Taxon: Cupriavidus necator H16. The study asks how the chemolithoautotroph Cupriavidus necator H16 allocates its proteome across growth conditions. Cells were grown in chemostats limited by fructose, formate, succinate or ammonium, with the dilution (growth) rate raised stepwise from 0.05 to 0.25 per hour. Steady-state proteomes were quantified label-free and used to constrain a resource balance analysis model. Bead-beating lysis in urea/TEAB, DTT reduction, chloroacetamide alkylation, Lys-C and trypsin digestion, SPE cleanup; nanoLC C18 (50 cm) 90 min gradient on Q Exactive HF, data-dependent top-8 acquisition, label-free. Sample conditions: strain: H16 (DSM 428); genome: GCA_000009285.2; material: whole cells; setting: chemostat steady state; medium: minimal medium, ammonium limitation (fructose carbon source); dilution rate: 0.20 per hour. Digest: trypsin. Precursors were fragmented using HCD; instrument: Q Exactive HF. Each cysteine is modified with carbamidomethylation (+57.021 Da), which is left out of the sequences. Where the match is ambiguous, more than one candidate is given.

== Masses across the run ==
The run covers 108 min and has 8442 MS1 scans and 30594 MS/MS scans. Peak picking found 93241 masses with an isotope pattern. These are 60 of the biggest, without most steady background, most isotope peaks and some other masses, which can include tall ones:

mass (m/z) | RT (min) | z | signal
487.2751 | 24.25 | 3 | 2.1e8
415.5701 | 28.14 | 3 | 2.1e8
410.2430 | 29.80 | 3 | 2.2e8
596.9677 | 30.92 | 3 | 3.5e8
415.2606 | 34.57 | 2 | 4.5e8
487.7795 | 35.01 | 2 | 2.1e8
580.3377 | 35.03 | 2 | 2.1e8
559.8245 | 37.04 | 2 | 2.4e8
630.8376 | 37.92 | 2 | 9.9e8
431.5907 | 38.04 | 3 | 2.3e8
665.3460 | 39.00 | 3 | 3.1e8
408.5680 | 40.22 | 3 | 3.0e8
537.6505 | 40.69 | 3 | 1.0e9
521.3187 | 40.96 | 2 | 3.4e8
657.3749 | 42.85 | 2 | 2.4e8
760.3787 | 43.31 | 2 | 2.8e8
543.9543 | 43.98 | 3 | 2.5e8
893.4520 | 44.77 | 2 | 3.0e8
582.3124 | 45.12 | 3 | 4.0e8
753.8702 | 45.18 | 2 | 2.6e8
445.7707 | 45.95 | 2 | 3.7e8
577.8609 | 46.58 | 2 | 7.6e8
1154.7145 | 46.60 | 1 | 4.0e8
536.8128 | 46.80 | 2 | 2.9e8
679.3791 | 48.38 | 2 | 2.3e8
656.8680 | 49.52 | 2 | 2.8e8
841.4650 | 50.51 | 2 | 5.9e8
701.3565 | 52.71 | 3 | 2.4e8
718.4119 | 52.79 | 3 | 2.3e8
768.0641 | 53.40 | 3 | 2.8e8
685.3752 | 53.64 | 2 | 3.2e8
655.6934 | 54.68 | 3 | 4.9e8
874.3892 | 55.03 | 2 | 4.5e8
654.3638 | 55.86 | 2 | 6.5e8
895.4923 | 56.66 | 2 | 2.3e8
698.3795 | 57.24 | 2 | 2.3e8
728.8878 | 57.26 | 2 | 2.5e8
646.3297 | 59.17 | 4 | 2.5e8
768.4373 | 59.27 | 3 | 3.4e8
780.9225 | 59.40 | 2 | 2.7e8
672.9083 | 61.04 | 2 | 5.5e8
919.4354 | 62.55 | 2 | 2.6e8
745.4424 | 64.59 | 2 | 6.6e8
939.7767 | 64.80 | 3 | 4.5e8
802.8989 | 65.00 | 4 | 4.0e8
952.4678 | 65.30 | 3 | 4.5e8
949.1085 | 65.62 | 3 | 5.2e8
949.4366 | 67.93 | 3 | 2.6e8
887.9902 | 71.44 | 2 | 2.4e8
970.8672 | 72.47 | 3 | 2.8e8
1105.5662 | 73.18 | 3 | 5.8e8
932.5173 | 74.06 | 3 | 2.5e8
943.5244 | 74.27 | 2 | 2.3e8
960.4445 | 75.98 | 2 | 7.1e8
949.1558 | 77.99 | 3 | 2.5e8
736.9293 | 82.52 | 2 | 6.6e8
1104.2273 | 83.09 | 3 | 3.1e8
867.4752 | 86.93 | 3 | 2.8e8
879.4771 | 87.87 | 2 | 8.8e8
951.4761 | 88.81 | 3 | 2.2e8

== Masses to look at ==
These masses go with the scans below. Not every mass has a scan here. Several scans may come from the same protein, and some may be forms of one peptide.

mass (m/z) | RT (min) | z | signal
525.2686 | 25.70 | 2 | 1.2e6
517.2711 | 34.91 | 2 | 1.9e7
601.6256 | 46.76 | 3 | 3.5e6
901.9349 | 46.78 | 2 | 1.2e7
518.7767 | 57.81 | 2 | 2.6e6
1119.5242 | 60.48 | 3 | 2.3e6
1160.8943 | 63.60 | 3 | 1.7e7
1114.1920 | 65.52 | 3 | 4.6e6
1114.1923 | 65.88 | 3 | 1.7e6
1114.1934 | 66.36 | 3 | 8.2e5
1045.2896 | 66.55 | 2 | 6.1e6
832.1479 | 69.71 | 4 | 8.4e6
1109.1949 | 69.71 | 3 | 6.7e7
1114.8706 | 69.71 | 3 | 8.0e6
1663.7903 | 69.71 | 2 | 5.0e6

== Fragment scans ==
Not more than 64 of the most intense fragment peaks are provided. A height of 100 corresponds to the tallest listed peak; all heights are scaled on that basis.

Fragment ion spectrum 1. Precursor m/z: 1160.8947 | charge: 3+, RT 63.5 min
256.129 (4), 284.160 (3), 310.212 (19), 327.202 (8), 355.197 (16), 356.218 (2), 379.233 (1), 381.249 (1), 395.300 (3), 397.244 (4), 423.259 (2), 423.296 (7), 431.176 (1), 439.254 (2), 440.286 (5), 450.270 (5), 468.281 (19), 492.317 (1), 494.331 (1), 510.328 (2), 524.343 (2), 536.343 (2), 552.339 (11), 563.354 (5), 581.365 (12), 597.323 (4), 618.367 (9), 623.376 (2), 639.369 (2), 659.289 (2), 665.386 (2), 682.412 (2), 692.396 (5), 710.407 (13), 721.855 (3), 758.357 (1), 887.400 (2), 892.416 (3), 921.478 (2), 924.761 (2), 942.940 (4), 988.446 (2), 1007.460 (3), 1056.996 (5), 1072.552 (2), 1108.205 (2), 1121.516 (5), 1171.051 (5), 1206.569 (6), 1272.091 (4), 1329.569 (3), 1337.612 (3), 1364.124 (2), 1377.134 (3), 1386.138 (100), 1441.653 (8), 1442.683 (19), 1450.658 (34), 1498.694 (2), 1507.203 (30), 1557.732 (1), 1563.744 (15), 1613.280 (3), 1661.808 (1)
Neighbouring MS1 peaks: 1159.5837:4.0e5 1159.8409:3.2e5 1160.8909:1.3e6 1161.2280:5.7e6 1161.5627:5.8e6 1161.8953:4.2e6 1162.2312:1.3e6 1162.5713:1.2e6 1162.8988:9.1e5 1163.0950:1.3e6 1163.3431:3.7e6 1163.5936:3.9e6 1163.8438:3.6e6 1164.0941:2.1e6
Fragment ions: 618.37 [y5] | 721.86 [y13(2+)] | 1557.73 [y14] | 892.42 [y16(2+)] | 942.94 [y17(2+)] | 1007.46 [y18(2+)] | 1057.00 [y19(2+)] | 1121.52 [y20(2+)] | 1171.05 [y21(2+)] | 1206.57 [y22(2+)] | 1272.09 [y23(2+)] | 1337.61 [y24(2+)] | 1386.14 [y25(2+)] | 1450.66 [y26(2+)] | 1507.20 [y27(2+)] | 1563.74 [y28(2+)] | 1613.28 [y29(2+)] | 1661.81 [y30(2+)] | 1108.21 [y30(3+)] | 256.13 [b3] | 355.20 [b4] | 468.28 [b5] | 581.37 [b6] | 710.41 [b7] | 1377.13 [y25-H2O(2+)] | 1441.65 [y26-H2O(2+)] | 1498.69 [y27-NH3(2+)] | 450.27 [b5-H2O] | 563.35 [b6-H2O] | 692.40 [b7-H2O] | 327.20 [a4] | 440.29 [a5] | 682.41 [a7] | 284.16 [SPV internal] | 310.21 [PVL internal] | 356.22 [LLE internal] | 397.24 [SPVL internal] | 423.30 [PVLL internal] | 431.18 [PMMA internal] | 552.34 [PVLLE internal] | 659.29 [PMMAVE internal]
Candidates:
  ASPVLLEPMMAVEVETPEDYTGTVMGDLSSRR 99%

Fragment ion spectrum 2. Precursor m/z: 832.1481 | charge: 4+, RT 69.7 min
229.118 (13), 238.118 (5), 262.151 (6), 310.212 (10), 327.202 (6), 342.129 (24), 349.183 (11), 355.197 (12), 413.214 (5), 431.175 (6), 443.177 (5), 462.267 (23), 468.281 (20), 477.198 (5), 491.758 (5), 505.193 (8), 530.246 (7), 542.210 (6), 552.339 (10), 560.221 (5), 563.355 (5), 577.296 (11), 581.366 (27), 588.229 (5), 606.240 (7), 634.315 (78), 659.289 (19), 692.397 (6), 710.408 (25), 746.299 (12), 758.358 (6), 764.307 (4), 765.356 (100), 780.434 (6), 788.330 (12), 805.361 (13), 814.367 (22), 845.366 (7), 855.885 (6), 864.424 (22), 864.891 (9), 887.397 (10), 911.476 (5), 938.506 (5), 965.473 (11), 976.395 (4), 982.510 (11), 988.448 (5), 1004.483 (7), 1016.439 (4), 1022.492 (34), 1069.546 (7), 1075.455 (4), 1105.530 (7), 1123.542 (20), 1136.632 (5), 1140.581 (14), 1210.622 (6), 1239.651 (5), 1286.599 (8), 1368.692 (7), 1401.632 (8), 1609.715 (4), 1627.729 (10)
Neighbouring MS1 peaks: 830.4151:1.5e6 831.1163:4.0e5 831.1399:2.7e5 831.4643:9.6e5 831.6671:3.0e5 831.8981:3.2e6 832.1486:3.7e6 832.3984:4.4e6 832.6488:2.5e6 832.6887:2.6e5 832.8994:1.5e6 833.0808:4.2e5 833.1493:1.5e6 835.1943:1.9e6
Fragment ions: 262.15 [y2] | 349.18 [y3] | 462.27 [y4] | 577.30 [y5] | 634.32 [y6] | 765.36 [y7] | 864.42 [y8] | 965.47 [y9] | 1022.49 [y10] | 1123.54 [y11] | 1286.60 [y12] | 1401.63 [y13] | 1627.73 [y15] | 814.37 [y15(2+)] | 864.89 [y16(2+)] | 355.20 [b4] | 468.28 [b5] | 581.37 [b6] | 710.41 [b7] | 938.51 [b9] | 1069.55 [b10] | 1140.58 [b11] | 1239.65 [b12] | 1368.69 [b13] | 1004.48 [y10-H2O] | 1105.53 [y11-H2O] | 1609.72 [y15-H2O] | 805.36 [y15-H2O(2+)] | 855.89 [y16-H2O(2+)] | 238.12 [b3-H2O] | 563.36 [b6-H2O] | 692.40 [b7-H2O] | 327.20 [a4] | 229.12 [VE internal] | 310.21 [PVL internal] | 342.13 [PED internal] | 431.18 [PMMA internal] | 443.18 [TPED internal] | 505.19 [PEDY internal] | 530.25 [PMMAV internal] | 552.34 [PVLLE internal] | 606.24 [PEDYT internal] | 659.29 [PMMAVE internal]
Candidates:
  ASPVLLEPMMAVEVETPEDYTGTVMGDLSSR picked at isotope +1 99%

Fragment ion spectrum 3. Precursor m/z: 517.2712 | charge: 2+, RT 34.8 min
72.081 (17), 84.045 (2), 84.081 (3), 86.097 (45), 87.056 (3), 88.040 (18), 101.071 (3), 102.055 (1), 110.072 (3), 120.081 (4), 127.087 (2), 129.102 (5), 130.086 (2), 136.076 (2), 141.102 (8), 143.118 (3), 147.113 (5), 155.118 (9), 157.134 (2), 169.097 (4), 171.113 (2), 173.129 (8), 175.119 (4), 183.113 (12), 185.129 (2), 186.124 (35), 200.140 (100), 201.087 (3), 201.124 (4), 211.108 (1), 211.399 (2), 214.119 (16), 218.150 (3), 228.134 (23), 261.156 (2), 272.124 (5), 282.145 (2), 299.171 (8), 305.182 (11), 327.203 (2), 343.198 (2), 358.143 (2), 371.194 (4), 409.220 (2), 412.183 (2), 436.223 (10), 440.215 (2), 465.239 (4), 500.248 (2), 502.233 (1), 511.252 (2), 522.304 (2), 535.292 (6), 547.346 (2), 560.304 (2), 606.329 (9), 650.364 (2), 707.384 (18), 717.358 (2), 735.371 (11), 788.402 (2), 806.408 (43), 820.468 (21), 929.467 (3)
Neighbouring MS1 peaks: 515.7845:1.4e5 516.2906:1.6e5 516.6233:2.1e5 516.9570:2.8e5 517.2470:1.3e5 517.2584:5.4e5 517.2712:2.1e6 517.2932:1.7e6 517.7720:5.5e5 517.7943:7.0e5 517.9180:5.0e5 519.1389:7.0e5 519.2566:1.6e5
Fragment ions: 147.11 [y1] | 218.15 [y2] | 305.18 [y3] | 436.22 [y4] | 535.29 [y5] | 606.33 [y6] | 735.37 [y7] | 806.41 [y8] | 228.13 [b2] | 299.17 [b3] | 129.10 [y1-H2O] | 130.09 [y1-NH3] | 201.12 [y2-NH3] | 717.36 [y7-H2O] | 788.40 [y8-H2O] | 211.11 [b2-NH3] | 282.15 [b3-NH3] | 87.06 [a1] | 200.14 [a2] | 143.12 [AV-CO internal] | 157.13 [IA-CO internal] | 171.11 [AV internal] | 185.13 [IA internal] | 201.09 [AE internal] | 272.12 [AEA internal] | 371.19 [AEAV internal] | 72.08 [imm V] | 84.05 [imm E-H2O] | 84.08 [imm K-NH3] | 86.10 [imm L/I] | 102.06 [imm E]
Candidates:
  NIAEAVMSAK 99%
Probably co-isolated: NVIGQIYAR, charge 2, m/z 517.29; its peaks: 175.12 [y1] | 214.12 [b2] | 327.20 [b3] | 409.22 [y3] | 522.30 [y4] | 650.36 [y5] | 707.38 [y6] | 820.47 [y7]

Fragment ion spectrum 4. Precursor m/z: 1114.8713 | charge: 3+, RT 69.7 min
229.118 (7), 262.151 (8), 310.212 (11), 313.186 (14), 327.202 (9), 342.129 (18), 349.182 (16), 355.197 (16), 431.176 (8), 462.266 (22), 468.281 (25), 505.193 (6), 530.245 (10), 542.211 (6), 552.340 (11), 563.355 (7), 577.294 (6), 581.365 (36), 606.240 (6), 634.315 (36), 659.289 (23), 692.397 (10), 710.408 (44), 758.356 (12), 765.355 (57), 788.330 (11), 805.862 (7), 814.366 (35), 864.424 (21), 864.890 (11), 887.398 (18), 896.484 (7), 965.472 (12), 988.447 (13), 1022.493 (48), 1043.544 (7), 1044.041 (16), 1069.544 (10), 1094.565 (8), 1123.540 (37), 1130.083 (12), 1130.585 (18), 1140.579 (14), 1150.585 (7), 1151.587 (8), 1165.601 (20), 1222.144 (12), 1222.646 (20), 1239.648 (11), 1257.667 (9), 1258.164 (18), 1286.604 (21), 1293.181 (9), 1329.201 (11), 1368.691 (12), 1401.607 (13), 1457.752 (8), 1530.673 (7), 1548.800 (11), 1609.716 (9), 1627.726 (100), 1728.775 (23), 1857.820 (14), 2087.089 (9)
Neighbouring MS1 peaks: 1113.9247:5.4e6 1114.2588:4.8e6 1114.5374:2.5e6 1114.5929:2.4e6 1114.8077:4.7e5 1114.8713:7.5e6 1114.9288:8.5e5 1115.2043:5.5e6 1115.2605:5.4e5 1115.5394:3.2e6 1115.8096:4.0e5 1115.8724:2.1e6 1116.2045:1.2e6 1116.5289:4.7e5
Fragment ions: 262.15 [y2] | 349.18 [y3] | 462.27 [y4] | 577.29 [y5] | 634.32 [y6] | 765.36 [y7] | 864.42 [y8] | 965.47 [y9] | 1022.49 [y10] | 1123.54 [y11] | 1286.60 [y12] | 1530.67 [y14] | 1627.73 [y15] | 814.37 [y15(2+)] | 1728.78 [y16] | 864.89 [y16(2+)] | 1857.82 [y17] | 355.20 [b4] | 468.28 [b5] | 581.37 [b6] | 710.41 [b7] | 1609.72 [y15-H2O] | 563.36 [b6-H2O] | 692.40 [b7-H2O] | 1548.80 [b15-CH4SO] | 327.20 [a4] | 229.12 [VE internal] | 310.21 [PVL internal] | 342.13 [PED internal] | 505.19 [PEDY internal] | 552.34 [PVLLE internal] | 606.24 [PEDYT internal]
Candidates:
  ASPVLLEPMM[+15.9949]AVEVETPEDYTGTVMGDLSSR picked at isotope +2 45%
  ASPVLLEPM[+15.9949]MAVEVETPEDYTGTVMGDLSSR picked at isotope +2 45%
The doubt is over which residue is modified.

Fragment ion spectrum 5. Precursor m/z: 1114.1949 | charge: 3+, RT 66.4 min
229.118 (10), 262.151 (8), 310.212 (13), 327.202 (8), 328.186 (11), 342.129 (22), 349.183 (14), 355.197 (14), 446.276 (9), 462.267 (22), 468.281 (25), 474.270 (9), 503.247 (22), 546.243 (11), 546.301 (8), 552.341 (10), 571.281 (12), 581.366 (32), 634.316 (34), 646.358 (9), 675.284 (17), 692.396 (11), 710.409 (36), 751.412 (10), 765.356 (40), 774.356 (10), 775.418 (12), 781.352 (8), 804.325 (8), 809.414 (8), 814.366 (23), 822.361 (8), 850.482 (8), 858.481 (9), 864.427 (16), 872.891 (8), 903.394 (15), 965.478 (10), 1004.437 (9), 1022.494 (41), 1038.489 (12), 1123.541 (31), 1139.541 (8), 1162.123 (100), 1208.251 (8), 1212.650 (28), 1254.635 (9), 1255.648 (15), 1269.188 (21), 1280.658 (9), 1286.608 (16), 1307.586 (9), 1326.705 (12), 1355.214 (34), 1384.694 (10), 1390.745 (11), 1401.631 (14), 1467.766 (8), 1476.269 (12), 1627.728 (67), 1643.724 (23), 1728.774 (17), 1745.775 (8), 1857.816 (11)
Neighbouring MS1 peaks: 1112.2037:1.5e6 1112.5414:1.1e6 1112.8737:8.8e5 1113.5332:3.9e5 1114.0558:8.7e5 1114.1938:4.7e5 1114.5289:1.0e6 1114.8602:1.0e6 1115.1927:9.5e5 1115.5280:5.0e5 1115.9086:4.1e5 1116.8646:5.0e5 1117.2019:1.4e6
Against scan 1, the neutral mass is about 140.10 Da lighter. The peaks in common include scan 1's b4, b5, b6 and b7.
Fragment ions: 262.15 [y2] | 349.18 [y3] | 462.27 [y4] | 634.32 [y6] | 765.36 [y7] | 864.43 [y8] | 965.48 [y9] | 1022.49 [y10] | 1123.54 [y11] | 1286.61 [y12] | 1401.63 [y13] | 1627.73 [y15] | 814.37 [y15(2+)] | 1728.77 [y16] | 1857.82 [y17] | 355.20 [b4] | 468.28 [b5] | 581.37 [b6] | 710.41 [b7] | 1255.65 [b12] | 1384.69 [b13] | 692.40 [b7-H2O] | 327.20 [a4] | 229.12 [VE internal] | 310.21 [PVL internal] | 328.19 [VEV internal] | 342.13 [PED internal] | 546.24 [PM[+15.9949]MAV internal] | 552.34 [PVLLE internal] | 675.28 [PM[+15.9949]MAVE internal]
Candidates:
  ASPVLLEPM[+15.9949]MAVEVETPEDYTGTVMGDLSSR 55%
  ASPVLLEPMM[+15.9949]AVEVETPEDYTGTVMGDLSSR 45%
The doubt is over which residue is modified.

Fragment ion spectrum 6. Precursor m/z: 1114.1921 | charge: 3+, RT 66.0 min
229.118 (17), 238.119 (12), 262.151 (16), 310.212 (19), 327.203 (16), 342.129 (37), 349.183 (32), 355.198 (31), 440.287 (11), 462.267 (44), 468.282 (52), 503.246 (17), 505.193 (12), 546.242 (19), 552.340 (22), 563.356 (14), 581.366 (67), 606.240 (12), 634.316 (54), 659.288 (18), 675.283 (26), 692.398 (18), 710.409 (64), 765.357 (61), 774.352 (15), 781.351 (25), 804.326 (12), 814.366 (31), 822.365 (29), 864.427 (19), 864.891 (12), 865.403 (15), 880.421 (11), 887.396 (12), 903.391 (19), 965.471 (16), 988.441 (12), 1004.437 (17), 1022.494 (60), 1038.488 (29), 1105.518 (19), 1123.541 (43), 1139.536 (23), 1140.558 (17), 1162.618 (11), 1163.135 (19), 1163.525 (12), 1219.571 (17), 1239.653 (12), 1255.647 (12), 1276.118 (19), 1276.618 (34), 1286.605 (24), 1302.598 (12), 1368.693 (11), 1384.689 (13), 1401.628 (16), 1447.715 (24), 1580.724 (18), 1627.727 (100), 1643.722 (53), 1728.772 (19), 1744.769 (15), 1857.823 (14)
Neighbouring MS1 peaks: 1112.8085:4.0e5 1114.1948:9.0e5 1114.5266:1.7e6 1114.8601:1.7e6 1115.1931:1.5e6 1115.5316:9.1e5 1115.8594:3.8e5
Compared with scan 1, this peptide measures about 140.11 Da lighter. Recurring here: scan 1's b4, b5, b6 and b7.
Fragment ions: 262.15 [y2] | 349.18 [y3] | 462.27 [y4] | 634.32 [y6] | 765.36 [y7] | 864.43 [y8] | 965.47 [y9] | 1022.49 [y10] | 1123.54 [y11] | 1286.61 [y12] | 1401.63 [y13] | 1627.73 [y15] | 814.37 [y15(2+)] | 1728.77 [y16] | 864.89 [y16(2+)] | 1857.82 [y17] | 355.20 [b4] | 468.28 [b5] | 581.37 [b6] | 710.41 [b7] | 1255.65 [b12] | 1384.69 [b13] | 238.12 [b3-H2O] | 563.36 [b6-H2O] | 692.40 [b7-H2O] | 327.20 [a4] | 440.29 [a5] | 229.12 [VE internal] | 310.21 [PVL internal] | 342.13 [PED internal] | 505.19 [PEDY internal] | 546.24 [PM[+15.9949]MAV internal] | 552.34 [PVLLE internal] | 606.24 [PEDYT internal] | 675.28 [PM[+15.9949]MAVE internal]
Candidates:
  ASPVLLEPM[+15.9949]MAVEVETPEDYTGTVMGDLSSR 50%
  ASPVLLEPMM[+15.9949]AVEVETPEDYTGTVMGDLSSR 45%
The doubt is over which residue is modified.

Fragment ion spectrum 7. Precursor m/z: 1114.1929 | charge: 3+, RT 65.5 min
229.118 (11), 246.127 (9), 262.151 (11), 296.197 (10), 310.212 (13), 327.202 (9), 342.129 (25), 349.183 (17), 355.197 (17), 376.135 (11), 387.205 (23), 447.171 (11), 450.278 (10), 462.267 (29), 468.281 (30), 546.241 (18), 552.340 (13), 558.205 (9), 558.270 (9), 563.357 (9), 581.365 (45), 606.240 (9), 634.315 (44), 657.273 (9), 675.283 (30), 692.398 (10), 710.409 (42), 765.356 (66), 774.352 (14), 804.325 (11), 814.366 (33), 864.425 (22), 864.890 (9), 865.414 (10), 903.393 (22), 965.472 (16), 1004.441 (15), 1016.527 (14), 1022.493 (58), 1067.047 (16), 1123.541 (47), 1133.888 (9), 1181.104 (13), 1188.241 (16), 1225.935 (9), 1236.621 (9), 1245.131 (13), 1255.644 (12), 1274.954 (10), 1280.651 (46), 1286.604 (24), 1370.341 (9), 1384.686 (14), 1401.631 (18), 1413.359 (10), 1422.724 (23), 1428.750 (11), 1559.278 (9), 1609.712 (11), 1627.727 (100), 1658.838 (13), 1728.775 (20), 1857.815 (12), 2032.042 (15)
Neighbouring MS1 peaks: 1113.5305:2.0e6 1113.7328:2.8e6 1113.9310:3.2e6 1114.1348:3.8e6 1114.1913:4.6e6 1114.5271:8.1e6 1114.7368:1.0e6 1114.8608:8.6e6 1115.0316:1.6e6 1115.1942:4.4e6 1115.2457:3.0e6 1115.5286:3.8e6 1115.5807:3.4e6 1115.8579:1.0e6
Relative to scan 1, the neutral mass is about 140.11 Da lighter. Shared peaks include that scan's b4, b5, b6 and b7.
Fragment ions: 262.15 [y2] | 349.18 [y3] | 462.27 [y4] | 634.32 [y6] | 765.36 [y7] | 864.43 [y8] | 965.47 [y9] | 1022.49 [y10] | 1123.54 [y11] | 1286.60 [y12] | 1401.63 [y13] | 1627.73 [y15] | 814.37 [y15(2+)] | 1728.78 [y16] | 864.89 [y16(2+)] | 1857.82 [y17] | 355.20 [b4] | 468.28 [b5] | 581.37 [b6] | 710.41 [b7] | 1255.64 [b12] | 1384.69 [b13] | 1609.71 [y15-H2O] | 563.36 [b6-H2O] | 692.40 [b7-H2O] | 327.20 [a4] | 229.12 [VE internal] | 310.21 [PVL internal] | 342.13 [PED internal] | 376.14 [PMM[+15.9949] internal] | 447.17 [PMM[+15.9949]A internal] | 546.24 [PMM[+15.9949]AV internal] | 552.34 [PVLLE internal] | 606.24 [PEDYT internal] | 675.28 [PMM[+15.9949]AVE internal]
Candidates:
  ASPVLLEPMM[+15.9949]AVEVETPEDYTGTVMGDLSSR 50%
  ASPVLLEPM[+15.9949]MAVEVETPEDYTGTVMGDLSSR 50%
The doubt is over which residue is modified.

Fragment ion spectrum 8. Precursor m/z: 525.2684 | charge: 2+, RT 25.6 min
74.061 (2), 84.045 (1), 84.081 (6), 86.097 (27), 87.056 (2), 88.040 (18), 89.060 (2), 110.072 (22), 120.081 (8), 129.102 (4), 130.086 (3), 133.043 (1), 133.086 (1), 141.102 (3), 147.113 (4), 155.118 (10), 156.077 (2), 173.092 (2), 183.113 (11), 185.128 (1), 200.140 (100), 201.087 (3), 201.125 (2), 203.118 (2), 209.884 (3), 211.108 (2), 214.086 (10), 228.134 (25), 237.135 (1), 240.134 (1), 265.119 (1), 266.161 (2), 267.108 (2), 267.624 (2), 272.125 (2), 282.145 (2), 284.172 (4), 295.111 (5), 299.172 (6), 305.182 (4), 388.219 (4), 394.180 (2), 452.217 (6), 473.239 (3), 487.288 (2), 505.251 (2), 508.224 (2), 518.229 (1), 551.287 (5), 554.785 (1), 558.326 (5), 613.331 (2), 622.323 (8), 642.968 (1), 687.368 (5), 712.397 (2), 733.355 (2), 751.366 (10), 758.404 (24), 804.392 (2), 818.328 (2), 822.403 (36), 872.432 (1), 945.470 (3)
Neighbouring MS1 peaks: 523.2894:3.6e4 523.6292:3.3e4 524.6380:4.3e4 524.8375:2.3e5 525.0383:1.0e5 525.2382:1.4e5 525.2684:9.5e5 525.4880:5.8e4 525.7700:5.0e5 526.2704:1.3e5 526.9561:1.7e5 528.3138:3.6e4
Compared with scan 3, the neutral mass is about 15.99 Da heavier. Shared peaks include that scan's b2, b3, y1 and y3. Moved by the same mass: scan 3's y4 to 452.22, y5 to 551.29, y6 to 622.32, y7 to 751.37, y8 to 822.40.
Fragment ions: 147.11 [y1] | 305.18 [y3] | 452.22 [y4] | 551.29 [y5] | 622.32 [y6] | 751.37 [y7] | 822.40 [y8] | 228.13 [b2] | 299.17 [b3] | 129.10 [y1-H2O] | 130.09 [y1-NH3] | 201.13 [y2-NH3] | 388.22 [y4-CH4SO] | 487.29 [y5-CH4SO] | 558.33 [y6-CH4SO] | 687.37 [y7-CH4SO] | 733.36 [y7-H2O] | 758.40 [y8-CH4SO] | 804.39 [y8-H2O] | 211.11 [b2-NH3] | 282.15 [b3-NH3] | 87.06 [a1] | 200.14 [a2] | 173.09 [AE-CO internal] | 185.13 [IA internal] | 201.09 [AE internal] | 272.13 [AEA internal] | 84.05 [imm E-H2O] | 84.08 [imm K-NH3] | 86.10 [imm L/I]
Candidates:
  NIAEAVM[+15.9949]SAK 99%

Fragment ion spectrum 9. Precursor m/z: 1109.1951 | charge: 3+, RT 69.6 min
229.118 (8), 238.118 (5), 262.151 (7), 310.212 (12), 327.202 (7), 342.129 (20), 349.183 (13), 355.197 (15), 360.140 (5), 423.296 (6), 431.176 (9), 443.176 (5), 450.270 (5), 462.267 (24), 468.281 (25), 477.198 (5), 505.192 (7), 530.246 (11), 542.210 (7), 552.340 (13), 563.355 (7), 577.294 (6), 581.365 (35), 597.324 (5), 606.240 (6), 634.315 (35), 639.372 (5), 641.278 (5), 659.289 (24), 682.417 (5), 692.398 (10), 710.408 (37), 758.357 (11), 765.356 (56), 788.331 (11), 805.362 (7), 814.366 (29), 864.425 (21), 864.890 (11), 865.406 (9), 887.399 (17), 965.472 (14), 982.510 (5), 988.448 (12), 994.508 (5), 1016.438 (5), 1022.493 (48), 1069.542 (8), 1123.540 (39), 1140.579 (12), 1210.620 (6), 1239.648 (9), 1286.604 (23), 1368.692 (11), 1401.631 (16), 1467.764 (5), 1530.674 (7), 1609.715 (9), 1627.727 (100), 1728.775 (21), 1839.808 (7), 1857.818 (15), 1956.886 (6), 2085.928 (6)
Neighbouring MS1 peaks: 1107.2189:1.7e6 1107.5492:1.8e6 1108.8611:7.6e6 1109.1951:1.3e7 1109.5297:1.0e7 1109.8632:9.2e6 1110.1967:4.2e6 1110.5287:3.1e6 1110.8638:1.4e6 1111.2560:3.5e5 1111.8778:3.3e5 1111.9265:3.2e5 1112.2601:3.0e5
Fragment ions: 262.15 [y2] | 349.18 [y3] | 462.27 [y4] | 577.29 [y5] | 634.32 [y6] | 765.36 [y7] | 864.43 [y8] | 965.47 [y9] | 1022.49 [y10] | 1123.54 [y11] | 1286.60 [y12] | 1401.63 [y13] | 1530.67 [y14] | 1627.73 [y15] | 814.37 [y15(2+)] | 1728.78 [y16] | 864.89 [y16(2+)] | 1857.82 [y17] | 1956.89 [y18] | 2085.93 [y19] | 355.20 [b4] | 468.28 [b5] | 581.37 [b6] | 710.41 [b7] | 1069.54 [b10] | 1140.58 [b11] | 1239.65 [b12] | 1368.69 [b13] | 1467.76 [b14] | 1609.72 [y15-H2O] | 805.36 [y15-H2O(2+)] | 1839.81 [y17-H2O] | 238.12 [b3-H2O] | 450.27 [b5-H2O] | 563.36 [b6-H2O] | 692.40 [b7-H2O] | 327.20 [a4] | 682.42 [a7] | 229.12 [VE internal] | 310.21 [PVL internal] | 342.13 [PED internal] | 360.14 [PMM internal] | 423.30 [PVLL internal] | 431.18 [PMMA internal] | 443.18 [TPED internal] | 505.19 [PEDY internal] | 530.25 [PMMAV internal] | 552.34 [PVLLE internal] | 606.24 [PEDYT internal] | 659.29 [PMMAVE internal]
Candidates:
  ASPVLLEPMMAVEVETPEDYTGTVMGDLSSR picked at isotope +1 99%

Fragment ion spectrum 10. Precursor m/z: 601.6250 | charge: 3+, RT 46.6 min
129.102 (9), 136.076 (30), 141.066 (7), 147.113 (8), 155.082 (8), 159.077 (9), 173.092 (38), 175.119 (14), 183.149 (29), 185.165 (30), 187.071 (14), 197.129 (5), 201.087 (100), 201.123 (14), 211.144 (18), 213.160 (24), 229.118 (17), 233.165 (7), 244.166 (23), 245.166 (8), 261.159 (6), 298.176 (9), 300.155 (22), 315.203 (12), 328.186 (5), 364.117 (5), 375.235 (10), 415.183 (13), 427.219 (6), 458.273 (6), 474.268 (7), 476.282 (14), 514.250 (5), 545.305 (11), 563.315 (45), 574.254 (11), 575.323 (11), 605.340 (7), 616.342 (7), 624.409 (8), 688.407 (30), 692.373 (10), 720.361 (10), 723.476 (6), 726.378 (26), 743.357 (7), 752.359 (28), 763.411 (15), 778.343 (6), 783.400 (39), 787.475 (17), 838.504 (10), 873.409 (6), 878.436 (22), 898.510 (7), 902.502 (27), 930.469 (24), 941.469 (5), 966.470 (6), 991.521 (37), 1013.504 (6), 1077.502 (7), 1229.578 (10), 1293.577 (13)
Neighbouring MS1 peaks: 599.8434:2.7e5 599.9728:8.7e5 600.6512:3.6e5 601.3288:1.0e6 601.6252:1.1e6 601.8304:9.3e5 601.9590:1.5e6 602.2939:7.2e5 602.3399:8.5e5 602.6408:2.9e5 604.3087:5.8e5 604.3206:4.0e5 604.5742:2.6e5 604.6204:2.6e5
Fragment ions: 175.12 [y1] | 375.24 [y3] | 476.28 [y4] | 563.32 [y5] | 783.40 [y7] | 930.47 [y8] | 1293.58 [y11] | 752.36 [y13(2+)] | 201.09 [b2] | 300.16 [b3] | 873.41 [b8] | 1077.50 [b10] | 458.27 [y4-H2O] | 545.31 [y5-H2O] | 1013.50 [y9-CH4SO] | 1229.58 [y11-CH4SO] | 720.36 [y13-CH4SO(2+)] | 743.36 [y13-H2O(2+)] | 173.09 [a2] | 183.15 [PL-CO internal] | 197.13 [VP internal] | 201.12 [LS internal] | 211.14 [PL internal] | 229.12 [EV internal] | 298.18 [PLS internal] | 364.12 [SEM[+15.9949] internal] | 427.22 [PLSE internal] | 574.25 [PLSEM[+15.9949] internal] | 136.08 [imm Y]
Candidates:
  AEVPLSEM[+15.9949]FGYSTSLR 99%
Probably co-isolated: ADLDVIM[+15.9949]IAPK, charge 2, m/z 601.33; its peaks: 147.11 [y1] | 187.07 [b2] | 244.17 [y2] | 315.20 [y3] | 415.18 [b4] | 514.25 [b5] | 575.32 [y5] | 688.41 [y6] | 787.48 [y7] | 902.50 [y8]

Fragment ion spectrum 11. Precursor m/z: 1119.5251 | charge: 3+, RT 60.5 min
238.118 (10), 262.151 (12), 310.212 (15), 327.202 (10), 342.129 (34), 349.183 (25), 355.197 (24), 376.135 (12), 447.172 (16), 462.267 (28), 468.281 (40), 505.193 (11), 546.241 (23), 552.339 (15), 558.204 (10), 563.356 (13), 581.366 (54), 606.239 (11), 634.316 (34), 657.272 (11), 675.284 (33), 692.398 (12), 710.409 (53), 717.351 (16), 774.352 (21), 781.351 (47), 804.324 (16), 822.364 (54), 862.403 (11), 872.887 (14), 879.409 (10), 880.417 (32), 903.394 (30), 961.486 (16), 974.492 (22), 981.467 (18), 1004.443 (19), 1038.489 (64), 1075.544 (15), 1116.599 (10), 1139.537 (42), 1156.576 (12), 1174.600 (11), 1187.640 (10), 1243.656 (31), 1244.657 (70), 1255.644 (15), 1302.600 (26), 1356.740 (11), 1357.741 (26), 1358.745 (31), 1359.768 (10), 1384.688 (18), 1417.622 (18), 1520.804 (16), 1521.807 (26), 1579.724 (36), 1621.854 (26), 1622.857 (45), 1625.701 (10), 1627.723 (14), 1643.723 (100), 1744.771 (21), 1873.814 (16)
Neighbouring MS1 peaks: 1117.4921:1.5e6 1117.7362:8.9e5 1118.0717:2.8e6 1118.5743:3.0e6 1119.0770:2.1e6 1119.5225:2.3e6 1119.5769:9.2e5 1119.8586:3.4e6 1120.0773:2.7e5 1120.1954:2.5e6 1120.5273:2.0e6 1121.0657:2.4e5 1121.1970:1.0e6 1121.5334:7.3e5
Relative to scan 1, the neutral mass is about 124.11 Da lighter. The peaks in common include that scan's b4, b5, b6 and b7.
Fragment ions: 262.15 [y2] | 349.18 [y3] | 462.27 [y4] | 634.32 [y6] | 781.35 [y7] | 880.42 [y8] | 981.47 [y9] | 1038.49 [y10] | 1139.54 [y11] | 1302.60 [y12] | 1417.62 [y13] | 1643.72 [y15] | 822.36 [y15(2+)] | 1744.77 [y16] | 872.89 [y16(2+)] | 1873.81 [y17] | 355.20 [b4] | 468.28 [b5] | 581.37 [b6] | 710.41 [b7] | 1156.58 [b11] | 1255.64 [b12] | 1384.69 [b13] | 717.35 [y7-CH4SO] | 862.40 [y8-H2O] | 974.49 [y10-CH4SO] | 1075.54 [y11-CH4SO] | 1579.72 [y15-CH4SO] | 1625.70 [y15-H2O] | 238.12 [b3-H2O] | 563.36 [b6-H2O] | 692.40 [b7-H2O] | 327.20 [a4] | 310.21 [PVL internal] | 342.13 [PED internal] | 376.14 [PMM[+15.9949] internal] | 447.17 [PMM[+15.9949]A internal] | 505.19 [PEDY internal] | 546.24 [PMM[+15.9949]AV internal] | 552.34 [PVLLE internal] | 606.24 [PEDYT internal] | 675.28 [PMM[+15.9949]AVE internal]
Candidates:
  ASPVLLEPMM[+15.9949]AVEVETPEDYTGTVM[+15.9949]GDLSSR 50%
  ASPVLLEPM[+15.9949]MAVEVETPEDYTGTVM[+15.9949]GDLSSR 50%
The doubt is over which residue is modified.

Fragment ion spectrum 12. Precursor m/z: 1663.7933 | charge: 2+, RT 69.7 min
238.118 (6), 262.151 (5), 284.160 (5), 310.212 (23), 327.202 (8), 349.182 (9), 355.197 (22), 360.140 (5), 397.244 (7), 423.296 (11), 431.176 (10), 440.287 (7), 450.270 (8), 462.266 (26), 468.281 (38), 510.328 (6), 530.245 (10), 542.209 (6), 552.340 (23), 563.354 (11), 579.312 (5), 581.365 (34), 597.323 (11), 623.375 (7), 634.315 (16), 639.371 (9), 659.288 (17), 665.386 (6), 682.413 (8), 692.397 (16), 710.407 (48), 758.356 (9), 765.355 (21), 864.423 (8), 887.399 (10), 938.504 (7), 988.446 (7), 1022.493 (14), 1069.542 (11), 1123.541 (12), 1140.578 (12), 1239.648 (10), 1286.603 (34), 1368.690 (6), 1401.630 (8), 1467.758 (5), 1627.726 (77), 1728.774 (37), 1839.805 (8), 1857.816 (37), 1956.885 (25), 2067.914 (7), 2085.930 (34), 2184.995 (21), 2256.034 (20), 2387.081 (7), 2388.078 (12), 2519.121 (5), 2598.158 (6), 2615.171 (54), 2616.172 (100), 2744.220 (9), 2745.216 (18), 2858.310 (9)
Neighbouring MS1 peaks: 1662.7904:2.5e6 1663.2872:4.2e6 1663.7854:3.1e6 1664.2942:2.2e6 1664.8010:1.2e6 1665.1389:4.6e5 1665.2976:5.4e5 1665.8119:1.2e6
Fragment ions: 262.15 [y2] | 349.18 [y3] | 462.27 [y4] | 634.32 [y6] | 765.36 [y7] | 864.42 [y8] | 1022.49 [y10] | 1123.54 [y11] | 1286.60 [y12] | 1401.63 [y13] | 1627.73 [y15] | 1728.77 [y16] | 1857.82 [y17] | 1956.89 [y18] | 2085.93 [y19] | 2185.00 [y20] | 2256.03 [y21] | 2387.08 [y22] | 2615.17 [y24] | 2744.22 [y25] | 355.20 [b4] | 468.28 [b5] | 581.37 [b6] | 710.41 [b7] | 938.50 [b9] | 1069.54 [b10] | 1140.58 [b11] | 1239.65 [b12] | 1368.69 [b13] | 1467.76 [b14] | 1839.81 [y17-H2O] | 2067.91 [y19-H2O] | 2598.16 [y24-NH3] | 238.12 [b3-H2O] | 450.27 [b5-H2O] | 563.35 [b6-H2O] | 692.40 [b7-H2O] | 327.20 [a4] | 440.29 [a5] | 682.41 [a7] | 284.16 [SPV internal] | 310.21 [PVL internal] | 360.14 [PMM internal] | 397.24 [SPVL internal] | 423.30 [PVLL internal] | 431.18 [PMMA internal] | 530.25 [PMMAV internal] | 552.34 [PVLLE internal] | 659.29 [PMMAVE internal] | 2388.08 [y22 M+1] | 2616.17 [y24 M+1] | 2745.22 [y25 M+1]
Candidates:
  ASPVLLEPMMAVEVETPEDYTGTVMGDLSSR picked at isotope +2 99%

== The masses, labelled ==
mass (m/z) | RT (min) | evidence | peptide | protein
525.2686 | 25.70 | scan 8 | NIAEAVM[+15.9949]SAK | fusA
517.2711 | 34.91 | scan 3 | NIAEAVMSAK | fusA
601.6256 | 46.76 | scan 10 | AEVPLSEM[+15.9949]FGYSTSLR | fusA
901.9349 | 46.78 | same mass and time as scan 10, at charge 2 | AEVPLSEM[+15.9949]FGYSTSLR | fusA
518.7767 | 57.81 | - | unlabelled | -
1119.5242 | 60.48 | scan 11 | ASPVLLEPMM[+15.9949]AVEVETPEDYTGTVM[+15.9949]GDLSSR (site uncertain) | fusA
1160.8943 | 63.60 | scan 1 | ASPVLLEPMMAVEVETPEDYTGTVMGDLSSRR | fusA
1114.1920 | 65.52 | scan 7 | ASPVLLEPMM[+15.9949]AVEVETPEDYTGTVMGDLSSR (site uncertain) | fusA
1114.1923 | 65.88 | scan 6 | ASPVLLEPM[+15.9949]MAVEVETPEDYTGTVMGDLSSR (site uncertain) | fusA
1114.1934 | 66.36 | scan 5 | ASPVLLEPM[+15.9949]MAVEVETPEDYTGTVMGDLSSR (site uncertain) | fusA
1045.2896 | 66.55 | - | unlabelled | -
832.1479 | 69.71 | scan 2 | ASPVLLEPMMAVEVETPEDYTGTVMGDLSSR picked at isotope +1 | fusA
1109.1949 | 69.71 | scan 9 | ASPVLLEPMMAVEVETPEDYTGTVMGDLSSR picked at isotope +1 | fusA
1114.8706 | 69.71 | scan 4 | ASPVLLEPMM[+15.9949]AVEVETPEDYTGTVMGDLSSR picked at isotope +2 (site uncertain) | fusA
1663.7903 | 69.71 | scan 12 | ASPVLLEPMMAVEVETPEDYTGTVMGDLSSR picked at isotope +2 | fusA

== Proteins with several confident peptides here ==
- Scans 1, 2, 3, 4, 5, 6, 7, 8, 9, 10, 11 and 12: 4 peptides of Elongation factor G (fusA, Q0K611). These scans cover residues 605-636, 654-669 and 691-700 of its 702 residues.